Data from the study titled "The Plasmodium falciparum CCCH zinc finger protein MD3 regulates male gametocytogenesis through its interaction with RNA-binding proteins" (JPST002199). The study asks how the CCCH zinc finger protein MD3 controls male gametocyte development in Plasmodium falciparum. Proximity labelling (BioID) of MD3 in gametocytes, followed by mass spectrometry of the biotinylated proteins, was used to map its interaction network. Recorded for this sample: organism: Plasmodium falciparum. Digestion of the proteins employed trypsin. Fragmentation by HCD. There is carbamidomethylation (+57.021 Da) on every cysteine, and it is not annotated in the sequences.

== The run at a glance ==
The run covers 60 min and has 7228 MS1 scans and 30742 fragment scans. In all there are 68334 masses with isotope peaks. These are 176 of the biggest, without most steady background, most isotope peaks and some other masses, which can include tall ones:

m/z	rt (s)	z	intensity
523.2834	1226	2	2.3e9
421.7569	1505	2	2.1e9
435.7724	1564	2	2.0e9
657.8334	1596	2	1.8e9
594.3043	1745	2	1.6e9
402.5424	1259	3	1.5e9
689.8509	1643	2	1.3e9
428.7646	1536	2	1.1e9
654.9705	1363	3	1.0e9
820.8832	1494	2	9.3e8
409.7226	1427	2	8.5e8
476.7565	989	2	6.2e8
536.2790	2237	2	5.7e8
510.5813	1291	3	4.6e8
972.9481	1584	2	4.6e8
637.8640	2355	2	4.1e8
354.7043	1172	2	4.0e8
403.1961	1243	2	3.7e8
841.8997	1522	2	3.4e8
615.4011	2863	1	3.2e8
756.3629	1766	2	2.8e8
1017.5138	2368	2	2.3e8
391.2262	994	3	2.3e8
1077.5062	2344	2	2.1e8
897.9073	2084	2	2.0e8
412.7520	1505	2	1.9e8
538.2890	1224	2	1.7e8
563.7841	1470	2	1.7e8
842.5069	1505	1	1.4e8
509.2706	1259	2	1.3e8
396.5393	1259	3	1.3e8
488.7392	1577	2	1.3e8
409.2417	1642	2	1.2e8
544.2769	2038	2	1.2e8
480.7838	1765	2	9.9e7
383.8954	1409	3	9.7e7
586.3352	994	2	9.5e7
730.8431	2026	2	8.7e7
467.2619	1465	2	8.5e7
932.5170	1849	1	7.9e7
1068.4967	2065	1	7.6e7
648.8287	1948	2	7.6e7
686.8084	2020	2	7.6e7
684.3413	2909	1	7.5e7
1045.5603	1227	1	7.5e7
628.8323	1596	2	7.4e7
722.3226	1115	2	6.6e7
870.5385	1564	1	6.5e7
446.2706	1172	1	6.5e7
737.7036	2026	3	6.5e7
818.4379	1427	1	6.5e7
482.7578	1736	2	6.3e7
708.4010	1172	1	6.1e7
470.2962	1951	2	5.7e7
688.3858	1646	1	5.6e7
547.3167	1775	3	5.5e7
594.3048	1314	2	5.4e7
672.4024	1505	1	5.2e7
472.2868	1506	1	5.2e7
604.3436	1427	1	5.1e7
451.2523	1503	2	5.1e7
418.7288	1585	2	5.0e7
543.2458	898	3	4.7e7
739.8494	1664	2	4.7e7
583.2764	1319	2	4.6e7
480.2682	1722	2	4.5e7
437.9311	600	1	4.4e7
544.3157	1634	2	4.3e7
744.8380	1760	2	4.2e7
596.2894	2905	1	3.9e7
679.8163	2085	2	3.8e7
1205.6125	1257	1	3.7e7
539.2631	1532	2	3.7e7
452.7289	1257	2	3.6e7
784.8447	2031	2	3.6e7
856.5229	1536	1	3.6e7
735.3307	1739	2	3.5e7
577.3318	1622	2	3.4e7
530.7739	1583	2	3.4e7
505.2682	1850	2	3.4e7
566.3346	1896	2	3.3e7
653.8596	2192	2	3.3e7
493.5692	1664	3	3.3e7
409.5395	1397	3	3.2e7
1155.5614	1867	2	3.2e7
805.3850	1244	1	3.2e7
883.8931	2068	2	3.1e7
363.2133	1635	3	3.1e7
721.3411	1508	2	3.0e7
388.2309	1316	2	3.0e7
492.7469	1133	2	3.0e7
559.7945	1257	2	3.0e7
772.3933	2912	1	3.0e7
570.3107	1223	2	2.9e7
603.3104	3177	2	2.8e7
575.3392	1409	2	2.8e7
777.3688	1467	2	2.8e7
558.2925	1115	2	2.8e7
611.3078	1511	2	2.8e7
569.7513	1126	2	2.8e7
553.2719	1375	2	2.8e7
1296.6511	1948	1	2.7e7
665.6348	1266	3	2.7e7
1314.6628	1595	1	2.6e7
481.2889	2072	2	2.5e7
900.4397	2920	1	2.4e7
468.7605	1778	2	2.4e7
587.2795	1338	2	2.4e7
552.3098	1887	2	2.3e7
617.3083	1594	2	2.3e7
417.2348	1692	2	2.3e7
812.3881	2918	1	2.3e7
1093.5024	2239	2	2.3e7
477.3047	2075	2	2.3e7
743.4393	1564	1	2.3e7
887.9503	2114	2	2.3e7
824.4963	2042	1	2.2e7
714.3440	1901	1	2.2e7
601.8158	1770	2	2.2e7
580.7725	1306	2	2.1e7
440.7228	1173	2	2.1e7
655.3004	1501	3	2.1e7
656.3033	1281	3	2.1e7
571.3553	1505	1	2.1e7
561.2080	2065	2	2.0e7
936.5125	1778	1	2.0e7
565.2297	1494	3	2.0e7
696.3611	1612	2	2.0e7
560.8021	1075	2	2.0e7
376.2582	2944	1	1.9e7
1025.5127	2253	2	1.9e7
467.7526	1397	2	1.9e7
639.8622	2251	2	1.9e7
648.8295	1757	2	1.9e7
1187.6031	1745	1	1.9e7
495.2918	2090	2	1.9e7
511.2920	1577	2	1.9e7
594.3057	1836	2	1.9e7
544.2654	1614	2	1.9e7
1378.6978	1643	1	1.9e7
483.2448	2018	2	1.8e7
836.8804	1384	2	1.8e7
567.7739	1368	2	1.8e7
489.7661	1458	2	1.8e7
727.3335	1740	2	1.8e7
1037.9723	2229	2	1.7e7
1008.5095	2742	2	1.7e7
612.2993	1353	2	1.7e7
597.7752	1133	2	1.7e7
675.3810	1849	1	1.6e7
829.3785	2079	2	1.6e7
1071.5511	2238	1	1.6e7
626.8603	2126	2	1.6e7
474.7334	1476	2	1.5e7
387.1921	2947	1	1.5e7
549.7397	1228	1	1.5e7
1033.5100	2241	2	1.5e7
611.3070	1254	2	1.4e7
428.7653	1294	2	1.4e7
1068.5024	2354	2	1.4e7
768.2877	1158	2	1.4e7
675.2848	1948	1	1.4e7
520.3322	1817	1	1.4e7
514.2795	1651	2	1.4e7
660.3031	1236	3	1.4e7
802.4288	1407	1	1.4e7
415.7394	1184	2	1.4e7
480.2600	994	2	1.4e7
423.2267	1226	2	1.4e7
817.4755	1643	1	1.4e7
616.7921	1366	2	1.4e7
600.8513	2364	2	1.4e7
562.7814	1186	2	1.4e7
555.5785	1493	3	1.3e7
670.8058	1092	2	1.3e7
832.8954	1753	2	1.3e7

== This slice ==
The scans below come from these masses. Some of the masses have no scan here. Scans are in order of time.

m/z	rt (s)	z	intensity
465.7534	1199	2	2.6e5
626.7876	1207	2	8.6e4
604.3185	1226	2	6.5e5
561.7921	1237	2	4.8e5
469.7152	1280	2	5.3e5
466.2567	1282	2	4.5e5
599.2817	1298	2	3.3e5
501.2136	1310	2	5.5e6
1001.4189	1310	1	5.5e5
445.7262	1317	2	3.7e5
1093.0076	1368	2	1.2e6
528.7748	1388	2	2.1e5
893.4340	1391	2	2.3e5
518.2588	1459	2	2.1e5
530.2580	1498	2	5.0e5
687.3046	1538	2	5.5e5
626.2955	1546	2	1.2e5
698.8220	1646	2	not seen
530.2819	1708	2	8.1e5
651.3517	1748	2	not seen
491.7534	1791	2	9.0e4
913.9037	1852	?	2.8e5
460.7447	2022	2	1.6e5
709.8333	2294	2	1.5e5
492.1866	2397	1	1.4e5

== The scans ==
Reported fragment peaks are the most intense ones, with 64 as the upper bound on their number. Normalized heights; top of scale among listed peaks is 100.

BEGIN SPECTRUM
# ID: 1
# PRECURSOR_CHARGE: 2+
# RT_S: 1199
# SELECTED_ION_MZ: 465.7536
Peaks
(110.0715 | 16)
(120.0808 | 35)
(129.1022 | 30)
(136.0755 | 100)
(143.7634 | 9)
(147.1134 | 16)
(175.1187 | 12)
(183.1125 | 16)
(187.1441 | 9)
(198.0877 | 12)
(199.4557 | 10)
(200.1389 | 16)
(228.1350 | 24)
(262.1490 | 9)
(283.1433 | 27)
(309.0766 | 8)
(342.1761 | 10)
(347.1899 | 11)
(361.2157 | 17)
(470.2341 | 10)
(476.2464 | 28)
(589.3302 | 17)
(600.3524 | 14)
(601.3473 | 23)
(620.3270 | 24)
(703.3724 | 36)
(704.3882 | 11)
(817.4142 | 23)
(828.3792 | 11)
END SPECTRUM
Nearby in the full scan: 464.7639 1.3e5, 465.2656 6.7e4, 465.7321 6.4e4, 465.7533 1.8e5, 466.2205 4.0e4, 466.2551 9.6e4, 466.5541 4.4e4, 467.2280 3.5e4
Assignments:
175.12 → y1
262.15 → y2
361.22 → y3
476.25 → y4
589.33 → y5
703.37 → y6
817.41 → y7
228.14 → b2
342.18 → b3
200.14 → a2
Sequence: LNNLDVSR (99%)

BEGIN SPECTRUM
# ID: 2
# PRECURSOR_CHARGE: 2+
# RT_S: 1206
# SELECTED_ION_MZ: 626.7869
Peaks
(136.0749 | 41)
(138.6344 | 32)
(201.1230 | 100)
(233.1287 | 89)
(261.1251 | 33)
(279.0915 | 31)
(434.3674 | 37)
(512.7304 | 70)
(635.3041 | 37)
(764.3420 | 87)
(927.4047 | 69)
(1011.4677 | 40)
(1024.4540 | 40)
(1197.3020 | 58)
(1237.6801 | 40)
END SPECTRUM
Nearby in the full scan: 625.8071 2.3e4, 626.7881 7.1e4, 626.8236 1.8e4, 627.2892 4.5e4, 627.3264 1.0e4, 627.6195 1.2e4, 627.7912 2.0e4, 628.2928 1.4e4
Assignments:
635.30 → y6
764.34 → y7
927.40 → y8
1024.45 → y9
512.73 → y9++
201.12 → a2
233.13 → int PY-CO
261.13 → int PY
136.07 → imm. Y
Sequence: DIPYEGTSNEK (90%)

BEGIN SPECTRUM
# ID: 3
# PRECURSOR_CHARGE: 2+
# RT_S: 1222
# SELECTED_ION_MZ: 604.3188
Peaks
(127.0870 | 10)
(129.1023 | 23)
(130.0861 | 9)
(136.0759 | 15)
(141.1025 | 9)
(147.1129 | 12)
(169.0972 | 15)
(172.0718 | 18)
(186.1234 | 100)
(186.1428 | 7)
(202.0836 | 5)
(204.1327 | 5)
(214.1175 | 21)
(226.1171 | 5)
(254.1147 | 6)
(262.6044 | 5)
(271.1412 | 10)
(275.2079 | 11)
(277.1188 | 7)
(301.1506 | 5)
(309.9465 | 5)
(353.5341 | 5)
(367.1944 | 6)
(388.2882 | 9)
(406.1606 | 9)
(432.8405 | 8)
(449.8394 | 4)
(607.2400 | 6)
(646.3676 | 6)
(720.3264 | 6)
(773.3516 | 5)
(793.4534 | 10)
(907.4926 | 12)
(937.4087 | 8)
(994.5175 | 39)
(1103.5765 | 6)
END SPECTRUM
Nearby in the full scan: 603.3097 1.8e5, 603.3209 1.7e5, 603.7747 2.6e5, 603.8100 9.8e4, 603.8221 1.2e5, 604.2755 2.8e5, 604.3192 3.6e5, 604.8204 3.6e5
Assignments:
147.11 → y1
275.21 → y2
388.29 → y3
646.37 → y5
793.45 → y6
907.49 → y7
994.52 → y8
214.12 → b2
301.15 → b3
129.10 → y1-H2O
130.09 → y1-NH3
186.12 → a2
202.08 → int SN
277.12 → int FE
406.16 → int FEE
Sequence: NVSNFEEIKK (99%)

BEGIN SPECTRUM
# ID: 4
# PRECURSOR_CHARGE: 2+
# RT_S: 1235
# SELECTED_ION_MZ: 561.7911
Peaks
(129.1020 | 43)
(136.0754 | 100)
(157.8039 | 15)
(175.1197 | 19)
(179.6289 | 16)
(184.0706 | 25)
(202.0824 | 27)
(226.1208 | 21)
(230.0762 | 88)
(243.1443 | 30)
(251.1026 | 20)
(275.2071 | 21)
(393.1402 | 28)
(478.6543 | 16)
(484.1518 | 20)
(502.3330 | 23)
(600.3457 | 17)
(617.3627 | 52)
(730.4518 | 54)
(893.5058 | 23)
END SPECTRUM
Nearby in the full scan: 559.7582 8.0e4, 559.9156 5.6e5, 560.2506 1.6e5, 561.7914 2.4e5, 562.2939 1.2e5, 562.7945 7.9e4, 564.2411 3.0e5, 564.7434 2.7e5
Assignments:
275.21 → y2
502.33 → y4
617.36 → y5
730.45 → y6
893.51 → y7
230.08 → b2
393.14 → b3
129.10 → y1-H2O
202.08 → a2
243.14 → int NK
136.08 → imm. Y
Sequence: NDYIDINKK (99%)

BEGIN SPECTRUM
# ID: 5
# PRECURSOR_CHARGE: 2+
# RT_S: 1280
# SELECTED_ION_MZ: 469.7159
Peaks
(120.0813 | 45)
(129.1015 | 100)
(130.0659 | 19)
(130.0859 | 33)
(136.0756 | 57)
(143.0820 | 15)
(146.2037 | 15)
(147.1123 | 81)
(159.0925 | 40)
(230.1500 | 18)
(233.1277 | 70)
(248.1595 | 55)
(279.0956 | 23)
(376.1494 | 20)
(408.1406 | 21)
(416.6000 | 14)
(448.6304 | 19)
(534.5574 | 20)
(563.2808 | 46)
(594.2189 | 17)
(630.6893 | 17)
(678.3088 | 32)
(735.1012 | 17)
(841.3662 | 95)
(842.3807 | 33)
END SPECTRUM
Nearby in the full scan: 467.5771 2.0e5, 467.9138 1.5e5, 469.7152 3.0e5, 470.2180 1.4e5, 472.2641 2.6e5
Assignments:
147.11 → y1
248.16 → y2
563.28 → y4
678.31 → y5
841.37 → y6
376.15 → b3
129.10 → y1-H2O
130.09 → y1-NH3
230.15 → y2-H2O
233.13 → a2
279.10 → int YD
408.14 → int YDE
594.22 → int YDEW
136.08 → imm. Y
159.09 → imm. W
Sequence: PYDEWTK (99%)

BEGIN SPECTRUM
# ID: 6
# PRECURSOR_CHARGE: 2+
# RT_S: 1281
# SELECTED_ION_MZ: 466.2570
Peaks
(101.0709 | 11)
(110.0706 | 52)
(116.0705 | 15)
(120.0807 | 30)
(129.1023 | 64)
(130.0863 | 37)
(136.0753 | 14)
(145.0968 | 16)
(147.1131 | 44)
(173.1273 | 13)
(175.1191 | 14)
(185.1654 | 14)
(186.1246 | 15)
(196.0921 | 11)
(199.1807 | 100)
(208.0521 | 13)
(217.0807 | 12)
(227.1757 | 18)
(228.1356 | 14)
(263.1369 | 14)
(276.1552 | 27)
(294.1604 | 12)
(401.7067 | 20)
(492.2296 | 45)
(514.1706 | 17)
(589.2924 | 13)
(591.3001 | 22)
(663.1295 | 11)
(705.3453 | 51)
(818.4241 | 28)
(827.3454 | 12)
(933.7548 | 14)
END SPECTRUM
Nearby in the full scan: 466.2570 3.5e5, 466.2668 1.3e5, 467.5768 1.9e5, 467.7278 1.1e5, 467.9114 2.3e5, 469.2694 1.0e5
Assignments:
147.11 → y1
276.16 → y2
492.23 → y4
591.30 → y5
705.35 → y6
818.42 → y7
227.18 → b2
129.10 → y1-H2O
130.09 → y1-NH3
199.18 → a2
217.08 → int SE
228.14 → int LN
Sequence: LLNVSEEK (99%)

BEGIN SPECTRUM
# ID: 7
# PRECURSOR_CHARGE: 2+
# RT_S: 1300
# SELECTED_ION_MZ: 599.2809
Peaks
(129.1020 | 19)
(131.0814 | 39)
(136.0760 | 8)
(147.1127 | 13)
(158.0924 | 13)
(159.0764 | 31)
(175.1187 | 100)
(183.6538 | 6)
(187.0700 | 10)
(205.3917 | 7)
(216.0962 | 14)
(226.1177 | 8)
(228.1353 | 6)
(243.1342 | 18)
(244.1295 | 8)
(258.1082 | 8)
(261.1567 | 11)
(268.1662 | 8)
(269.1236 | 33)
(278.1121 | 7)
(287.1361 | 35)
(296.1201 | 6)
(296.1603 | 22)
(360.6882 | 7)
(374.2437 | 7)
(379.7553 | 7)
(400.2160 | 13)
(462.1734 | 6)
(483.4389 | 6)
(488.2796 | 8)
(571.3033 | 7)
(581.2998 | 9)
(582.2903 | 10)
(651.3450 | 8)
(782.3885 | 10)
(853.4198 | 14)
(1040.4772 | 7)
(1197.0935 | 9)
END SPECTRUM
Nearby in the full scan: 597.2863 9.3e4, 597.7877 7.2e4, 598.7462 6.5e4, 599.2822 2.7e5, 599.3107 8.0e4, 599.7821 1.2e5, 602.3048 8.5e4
Assignments:
147.11 → y1
261.16 → y2
374.24 → y3
488.28 → y4
651.35 → y5
782.39 → y6
853.42 → y7
159.08 → b2
216.10 → b3
129.10 → y1-H2O
244.13 → y2-NH3
131.08 → a2
258.11 → int AGE
136.08 → imm. Y
Sequence: SAGEAMYNINK (99%)

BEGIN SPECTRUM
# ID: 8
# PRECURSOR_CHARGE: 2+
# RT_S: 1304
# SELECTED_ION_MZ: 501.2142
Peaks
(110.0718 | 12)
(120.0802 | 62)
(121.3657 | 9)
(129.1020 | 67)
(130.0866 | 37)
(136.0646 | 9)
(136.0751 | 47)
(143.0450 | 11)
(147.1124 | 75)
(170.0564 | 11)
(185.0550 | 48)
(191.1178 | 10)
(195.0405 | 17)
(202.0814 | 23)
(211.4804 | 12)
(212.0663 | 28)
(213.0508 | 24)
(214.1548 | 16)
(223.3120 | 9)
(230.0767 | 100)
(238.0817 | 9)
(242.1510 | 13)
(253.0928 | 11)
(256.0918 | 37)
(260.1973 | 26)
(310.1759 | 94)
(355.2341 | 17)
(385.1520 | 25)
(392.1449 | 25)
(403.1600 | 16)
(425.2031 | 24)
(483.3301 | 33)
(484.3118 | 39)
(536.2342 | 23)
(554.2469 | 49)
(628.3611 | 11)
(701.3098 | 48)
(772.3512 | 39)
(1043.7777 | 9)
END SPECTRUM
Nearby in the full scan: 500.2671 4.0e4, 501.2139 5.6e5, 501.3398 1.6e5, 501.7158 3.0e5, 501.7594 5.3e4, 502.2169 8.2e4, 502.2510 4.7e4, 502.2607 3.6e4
Assignments:
147.11 → y1
310.18 → y2
425.20 → y3
554.25 → y4
701.31 → y5
772.35 → y6
230.08 → b2
129.10 → y1-H2O
130.09 → y1-NH3
536.23 → y4-H2O
212.07 → b2-H2O
213.05 → b2-NH3
202.08 → a2
392.14 → int FED
120.08 → imm. F
136.08 → imm. Y
Sequence: DNAFEDYK (99%)

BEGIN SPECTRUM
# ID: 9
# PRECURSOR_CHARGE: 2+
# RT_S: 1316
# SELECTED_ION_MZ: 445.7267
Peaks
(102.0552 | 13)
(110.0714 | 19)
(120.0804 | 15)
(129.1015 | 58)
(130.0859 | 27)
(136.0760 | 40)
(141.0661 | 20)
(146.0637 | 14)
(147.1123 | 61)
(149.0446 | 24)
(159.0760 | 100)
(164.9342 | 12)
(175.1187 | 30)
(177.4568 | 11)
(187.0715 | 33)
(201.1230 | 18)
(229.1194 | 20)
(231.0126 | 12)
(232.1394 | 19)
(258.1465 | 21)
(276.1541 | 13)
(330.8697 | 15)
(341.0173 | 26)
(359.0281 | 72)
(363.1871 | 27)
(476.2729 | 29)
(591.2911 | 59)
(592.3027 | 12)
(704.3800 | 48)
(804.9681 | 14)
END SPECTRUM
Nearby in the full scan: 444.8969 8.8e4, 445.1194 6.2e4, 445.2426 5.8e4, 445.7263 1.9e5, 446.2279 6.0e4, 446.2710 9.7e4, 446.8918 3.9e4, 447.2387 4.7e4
Assignments:
147.11 → y1
276.15 → y2
363.19 → y3
476.27 → y4
591.29 → y5
704.38 → y6
187.07 → b2
129.10 → y1-H2O
130.09 → y1-NH3
258.15 → y2-H2O
159.08 → a2
201.12 → int LS
229.12 → int ID
102.06 → imm. E
Sequence: DAIDLSEK (99%)

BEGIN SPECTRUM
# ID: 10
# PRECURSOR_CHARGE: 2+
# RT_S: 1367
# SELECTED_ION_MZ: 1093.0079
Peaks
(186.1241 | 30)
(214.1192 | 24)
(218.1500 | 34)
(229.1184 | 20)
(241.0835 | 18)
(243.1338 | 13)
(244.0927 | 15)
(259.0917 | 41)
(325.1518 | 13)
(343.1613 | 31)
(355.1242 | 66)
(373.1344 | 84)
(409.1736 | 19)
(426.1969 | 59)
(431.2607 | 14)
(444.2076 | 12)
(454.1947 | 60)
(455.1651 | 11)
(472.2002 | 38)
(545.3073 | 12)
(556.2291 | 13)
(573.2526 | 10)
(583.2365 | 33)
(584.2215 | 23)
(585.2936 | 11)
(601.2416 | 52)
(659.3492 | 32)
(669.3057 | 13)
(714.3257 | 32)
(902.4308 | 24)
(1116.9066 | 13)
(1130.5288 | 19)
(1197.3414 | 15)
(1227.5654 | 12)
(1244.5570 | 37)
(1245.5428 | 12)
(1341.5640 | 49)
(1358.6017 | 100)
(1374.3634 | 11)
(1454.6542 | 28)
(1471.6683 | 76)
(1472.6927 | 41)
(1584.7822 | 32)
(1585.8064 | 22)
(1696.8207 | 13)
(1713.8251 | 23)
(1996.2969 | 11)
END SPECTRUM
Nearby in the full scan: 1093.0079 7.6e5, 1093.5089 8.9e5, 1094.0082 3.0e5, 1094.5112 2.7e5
Assignments:
218.15 → y2
431.26 → y4
545.31 → y5
659.35 → y6
902.43 → y8
1130.53 → y10
1244.56 → y11
1358.60 → y12
1471.67 → y13
1584.78 → y14
1713.83 → y15
259.09 → b2
373.13 → b3
472.20 → b4
601.24 → b5
714.33 → b6
1341.56 → y12-NH3
1454.65 → y13-NH3
1696.82 → y15-NH3
241.08 → b2-H2O
355.12 → b3-H2O
454.19 → b4-H2O
583.24 → b5-H2O
584.22 → b5-NH3
444.21 → a4
573.25 → a5
186.12 → int NV-CO
214.12 → int NV
229.12 → int VE
243.13 → int EI
244.09 → int EN
325.15 → int ENV-H2O
343.16 → int ENV
Sequence: EENVEIINNNNNENNNVAK (99%)

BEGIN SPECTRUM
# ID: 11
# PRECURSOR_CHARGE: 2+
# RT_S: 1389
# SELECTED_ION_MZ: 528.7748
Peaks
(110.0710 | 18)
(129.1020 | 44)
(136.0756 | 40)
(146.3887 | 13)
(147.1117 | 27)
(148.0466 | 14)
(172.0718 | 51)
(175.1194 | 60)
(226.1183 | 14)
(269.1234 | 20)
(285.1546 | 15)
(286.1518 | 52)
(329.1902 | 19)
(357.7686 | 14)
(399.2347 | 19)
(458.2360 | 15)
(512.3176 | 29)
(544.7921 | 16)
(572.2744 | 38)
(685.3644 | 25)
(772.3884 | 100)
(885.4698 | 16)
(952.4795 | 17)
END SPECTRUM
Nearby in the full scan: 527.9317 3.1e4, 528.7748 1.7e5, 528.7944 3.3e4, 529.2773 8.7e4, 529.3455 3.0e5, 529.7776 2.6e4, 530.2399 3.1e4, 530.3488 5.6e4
Assignments:
175.12 → y1
329.19 → y3
458.24 → y4
572.27 → y5
685.36 → y6
772.39 → y7
885.47 → y8
172.07 → b2
285.15 → b3
Sequence: NGLSLNEGPR (99%)

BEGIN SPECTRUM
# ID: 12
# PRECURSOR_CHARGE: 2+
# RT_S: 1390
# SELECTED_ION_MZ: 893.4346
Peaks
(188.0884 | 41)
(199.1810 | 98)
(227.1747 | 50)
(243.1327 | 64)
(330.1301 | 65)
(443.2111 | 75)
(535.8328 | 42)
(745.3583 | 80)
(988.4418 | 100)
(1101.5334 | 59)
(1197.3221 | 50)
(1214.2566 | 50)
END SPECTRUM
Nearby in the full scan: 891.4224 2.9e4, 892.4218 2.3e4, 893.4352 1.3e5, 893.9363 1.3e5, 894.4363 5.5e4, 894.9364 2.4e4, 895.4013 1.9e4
Assignments:
745.36 → y7
988.44 → y9
1101.53 → y10
227.17 → b2
199.18 → a2
243.13 → int LE
330.13 → int EEA
443.21 → int LEEA
Sequence: ILEEAEINENANNANK (90%)

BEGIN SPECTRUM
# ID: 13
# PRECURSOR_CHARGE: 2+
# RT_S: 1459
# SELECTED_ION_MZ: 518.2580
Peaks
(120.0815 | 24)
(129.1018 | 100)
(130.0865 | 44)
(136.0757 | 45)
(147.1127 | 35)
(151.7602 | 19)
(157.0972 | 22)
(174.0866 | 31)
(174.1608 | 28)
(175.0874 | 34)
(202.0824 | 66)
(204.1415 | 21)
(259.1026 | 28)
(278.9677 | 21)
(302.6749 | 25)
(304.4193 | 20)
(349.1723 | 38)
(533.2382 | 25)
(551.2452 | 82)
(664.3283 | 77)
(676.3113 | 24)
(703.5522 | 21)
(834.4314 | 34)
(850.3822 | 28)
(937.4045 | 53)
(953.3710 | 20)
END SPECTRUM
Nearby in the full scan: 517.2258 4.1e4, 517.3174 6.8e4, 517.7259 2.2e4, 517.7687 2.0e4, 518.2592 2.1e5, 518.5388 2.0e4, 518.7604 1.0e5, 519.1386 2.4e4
Assignments:
147.11 → y1
349.17 → y3
551.25 → y4
664.33 → y5
834.43 → y7
202.08 → b2
259.10 → b3
129.10 → y1-H2O
130.09 → y1-NH3
533.24 → y4-H2O
174.09 → a2
Sequence: NSGIIW(ox)SDK (90%)

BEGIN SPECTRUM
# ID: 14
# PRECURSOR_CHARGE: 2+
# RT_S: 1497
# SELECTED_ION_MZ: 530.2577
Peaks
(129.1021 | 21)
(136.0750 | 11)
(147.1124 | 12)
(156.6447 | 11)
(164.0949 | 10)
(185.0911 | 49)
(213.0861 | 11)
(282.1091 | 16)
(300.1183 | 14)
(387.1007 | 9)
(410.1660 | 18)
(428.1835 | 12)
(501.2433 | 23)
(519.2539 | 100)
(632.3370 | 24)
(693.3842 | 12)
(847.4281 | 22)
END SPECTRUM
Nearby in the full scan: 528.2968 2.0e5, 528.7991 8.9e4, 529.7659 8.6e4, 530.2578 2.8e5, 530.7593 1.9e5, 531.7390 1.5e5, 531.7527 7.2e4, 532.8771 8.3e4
Assignments:
147.11 → y1
519.25 → y4
632.34 → y5
847.43 → y7
213.09 → b2
300.12 → b3
129.10 → y1-H2O
501.24 → y4-H2O
282.11 → b3-H2O
410.17 → b4-H2O
185.09 → a2
Sequence: DPSQIPW(diox)GK (85%)

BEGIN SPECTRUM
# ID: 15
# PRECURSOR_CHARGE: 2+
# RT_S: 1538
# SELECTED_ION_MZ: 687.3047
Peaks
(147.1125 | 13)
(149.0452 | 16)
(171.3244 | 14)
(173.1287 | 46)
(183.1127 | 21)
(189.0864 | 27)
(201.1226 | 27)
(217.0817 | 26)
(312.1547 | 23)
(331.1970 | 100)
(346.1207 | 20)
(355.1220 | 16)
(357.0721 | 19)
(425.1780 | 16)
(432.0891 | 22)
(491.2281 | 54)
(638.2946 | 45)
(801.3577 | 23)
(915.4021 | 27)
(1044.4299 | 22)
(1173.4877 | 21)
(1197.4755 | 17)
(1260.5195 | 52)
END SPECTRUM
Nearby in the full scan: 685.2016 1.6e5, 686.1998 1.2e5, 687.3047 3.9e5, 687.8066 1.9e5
Assignments:
147.11 → y1
331.20 → y3
491.23 → y4
638.29 → y5
801.36 → y6
915.40 → y7
1173.49 → y9
1260.52 → y10
201.12 → b2
183.11 → b2-H2O
312.15 → b3-H2O
173.13 → a2
189.09 → int SE-CO
217.08 → int SE
425.18 → int NYF
Sequence: ISEENYFCPSK (99%)

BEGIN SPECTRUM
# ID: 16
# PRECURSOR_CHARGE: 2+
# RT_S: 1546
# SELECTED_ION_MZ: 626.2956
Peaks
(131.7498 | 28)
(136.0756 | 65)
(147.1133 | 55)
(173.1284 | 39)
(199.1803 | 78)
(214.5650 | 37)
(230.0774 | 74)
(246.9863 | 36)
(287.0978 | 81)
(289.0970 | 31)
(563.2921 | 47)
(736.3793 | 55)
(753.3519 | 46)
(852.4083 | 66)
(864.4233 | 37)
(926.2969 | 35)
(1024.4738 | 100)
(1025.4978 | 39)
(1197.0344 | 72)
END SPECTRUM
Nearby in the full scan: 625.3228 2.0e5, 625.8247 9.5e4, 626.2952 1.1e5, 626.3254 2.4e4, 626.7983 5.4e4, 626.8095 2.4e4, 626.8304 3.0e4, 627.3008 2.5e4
Assignments:
147.11 → y1
753.35 → y6
852.41 → y7
230.08 → b2
287.10 → b3
136.08 → imm. Y
Sequence: DNGLVNVDYDK (95%)

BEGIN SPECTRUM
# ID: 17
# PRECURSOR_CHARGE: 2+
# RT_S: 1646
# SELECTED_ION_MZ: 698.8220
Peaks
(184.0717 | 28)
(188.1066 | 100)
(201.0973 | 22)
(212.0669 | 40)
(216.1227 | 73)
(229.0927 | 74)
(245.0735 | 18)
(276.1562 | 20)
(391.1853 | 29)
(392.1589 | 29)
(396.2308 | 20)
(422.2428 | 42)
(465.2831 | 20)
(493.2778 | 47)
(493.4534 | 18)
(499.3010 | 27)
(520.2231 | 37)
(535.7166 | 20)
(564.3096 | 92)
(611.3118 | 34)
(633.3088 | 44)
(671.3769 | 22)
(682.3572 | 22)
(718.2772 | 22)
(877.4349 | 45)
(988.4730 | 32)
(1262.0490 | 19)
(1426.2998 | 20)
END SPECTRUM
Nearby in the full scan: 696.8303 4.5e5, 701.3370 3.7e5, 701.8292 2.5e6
Assignments:
276.16 → y2
391.19 → y3
633.31 → y5
229.09 → b2
392.16 → b3
520.22 → b4
877.43 → b7
212.07 → b2-NH3
988.47 → b8-H2O
201.10 → a2
Sequence: NNYQMIIEDEK (99%)

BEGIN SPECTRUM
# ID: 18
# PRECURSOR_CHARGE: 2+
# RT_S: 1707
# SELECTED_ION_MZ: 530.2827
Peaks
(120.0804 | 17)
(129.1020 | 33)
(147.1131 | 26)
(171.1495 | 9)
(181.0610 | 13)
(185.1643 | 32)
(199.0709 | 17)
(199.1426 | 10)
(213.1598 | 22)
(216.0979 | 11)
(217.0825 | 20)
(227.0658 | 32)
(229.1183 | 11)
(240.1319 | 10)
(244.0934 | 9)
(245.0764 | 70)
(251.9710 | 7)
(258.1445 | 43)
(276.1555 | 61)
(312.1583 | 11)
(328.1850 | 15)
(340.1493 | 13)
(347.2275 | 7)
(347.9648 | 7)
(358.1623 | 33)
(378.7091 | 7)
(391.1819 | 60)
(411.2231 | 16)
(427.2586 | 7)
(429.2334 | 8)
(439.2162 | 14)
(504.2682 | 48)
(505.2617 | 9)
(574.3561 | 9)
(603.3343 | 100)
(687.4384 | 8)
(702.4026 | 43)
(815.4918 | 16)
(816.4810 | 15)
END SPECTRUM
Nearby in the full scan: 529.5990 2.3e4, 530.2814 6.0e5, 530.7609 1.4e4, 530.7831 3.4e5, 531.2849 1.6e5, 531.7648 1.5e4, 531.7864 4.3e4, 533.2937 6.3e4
Assignments:
147.11 → y1
276.16 → y2
391.18 → y3
504.27 → y4
603.33 → y5
702.40 → y6
815.49 → y7
245.08 → b2
358.16 → b3
129.10 → y1-H2O
258.14 → y2-H2O
227.07 → b2-H2O
340.15 → b3-H2O
439.22 → b4-H2O
217.08 → a2
171.15 → int VV-CO
185.16 → int LV-CO
199.14 → int VV
213.16 → int LV
229.12 → int DL
328.19 → int DLV
427.26 → int DLVV
Sequence: EDLVVIDEK (99%)

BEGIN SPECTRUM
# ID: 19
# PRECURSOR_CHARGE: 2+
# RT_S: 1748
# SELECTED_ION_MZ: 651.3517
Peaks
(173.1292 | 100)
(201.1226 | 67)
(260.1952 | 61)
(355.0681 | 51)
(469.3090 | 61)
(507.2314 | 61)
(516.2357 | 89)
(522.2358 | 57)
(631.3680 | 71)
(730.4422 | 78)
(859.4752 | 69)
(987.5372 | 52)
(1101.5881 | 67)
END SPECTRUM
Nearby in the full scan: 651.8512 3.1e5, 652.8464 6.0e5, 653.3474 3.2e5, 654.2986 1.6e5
Assignments:
260.20 → y2
631.37 → y5
730.44 → y6
859.48 → y7
987.54 → y8
1101.59 → y9
201.12 → b2
173.13 → a2
Sequence: VTNQEVEEIIK (99%)

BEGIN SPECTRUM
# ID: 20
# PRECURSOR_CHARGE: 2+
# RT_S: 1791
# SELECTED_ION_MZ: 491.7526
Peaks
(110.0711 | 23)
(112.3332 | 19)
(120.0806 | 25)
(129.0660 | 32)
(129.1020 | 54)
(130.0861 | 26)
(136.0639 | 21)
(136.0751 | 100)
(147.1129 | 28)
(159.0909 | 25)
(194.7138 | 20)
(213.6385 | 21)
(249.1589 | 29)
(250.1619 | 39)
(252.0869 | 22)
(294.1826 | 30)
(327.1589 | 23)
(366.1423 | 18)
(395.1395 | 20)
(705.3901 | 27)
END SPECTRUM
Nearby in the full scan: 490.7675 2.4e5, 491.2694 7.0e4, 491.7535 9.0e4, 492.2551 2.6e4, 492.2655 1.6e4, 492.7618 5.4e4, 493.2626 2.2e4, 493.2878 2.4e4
Assignments: none made
Sequence: no confident match

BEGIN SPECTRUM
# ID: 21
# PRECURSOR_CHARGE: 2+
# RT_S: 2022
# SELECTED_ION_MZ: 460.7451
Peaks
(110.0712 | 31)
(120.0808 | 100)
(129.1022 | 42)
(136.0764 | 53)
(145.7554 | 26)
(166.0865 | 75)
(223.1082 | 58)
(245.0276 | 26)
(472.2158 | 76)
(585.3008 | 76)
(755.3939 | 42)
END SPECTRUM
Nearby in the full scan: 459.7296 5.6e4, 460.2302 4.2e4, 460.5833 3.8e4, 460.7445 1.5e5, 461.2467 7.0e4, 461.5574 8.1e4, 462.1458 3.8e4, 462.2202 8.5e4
Assignments:
166.09 → y1
223.11 → y2
472.22 → b4
585.30 → b5
120.08 → imm. F
Sequence: ERADIIGF (99%)

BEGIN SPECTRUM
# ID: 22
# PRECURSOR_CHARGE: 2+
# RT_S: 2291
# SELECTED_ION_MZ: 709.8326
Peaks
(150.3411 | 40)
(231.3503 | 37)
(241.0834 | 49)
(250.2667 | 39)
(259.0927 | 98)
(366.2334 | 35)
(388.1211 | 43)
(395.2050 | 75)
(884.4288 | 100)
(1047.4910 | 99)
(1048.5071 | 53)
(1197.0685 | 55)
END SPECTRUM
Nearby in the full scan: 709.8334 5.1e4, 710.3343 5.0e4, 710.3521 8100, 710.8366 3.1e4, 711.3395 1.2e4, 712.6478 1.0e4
Assignments:
395.21 → y3
884.43 → y7
1047.49 → y8
259.09 → b2
241.08 → b2-H2O
Sequence: EEIYNLFDGYR (90%)

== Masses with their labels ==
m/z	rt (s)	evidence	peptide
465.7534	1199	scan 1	LNNLDVSR
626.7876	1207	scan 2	DIPYEGTSNEK
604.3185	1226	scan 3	NVSNFEEIKK
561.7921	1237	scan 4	NDYIDINKK
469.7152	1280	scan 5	PYDEWTK
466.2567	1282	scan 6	LLNVSEEK
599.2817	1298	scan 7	SAGEAMYNINK
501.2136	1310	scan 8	DNAFEDYK
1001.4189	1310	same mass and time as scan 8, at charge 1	DNAFEDYK
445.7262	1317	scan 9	DAIDLSEK
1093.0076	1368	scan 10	EENVEIINNNNNENNNVAK
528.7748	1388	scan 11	NGLSLNEGPR
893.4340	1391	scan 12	ILEEAEINENANNANK
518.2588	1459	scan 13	NSGIIW(ox)SDK
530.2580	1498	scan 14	DPSQIPW(diox)GK
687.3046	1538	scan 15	ISEENYFCPSK
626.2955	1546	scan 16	DNGLVNVDYDK
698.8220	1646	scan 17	NNYQMIIEDEK
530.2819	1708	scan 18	EDLVVIDEK
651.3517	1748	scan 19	VTNQEVEEIIK
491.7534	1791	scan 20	no label
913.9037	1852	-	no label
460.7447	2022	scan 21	ERADIIGF
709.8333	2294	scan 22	EEIYNLFDGYR
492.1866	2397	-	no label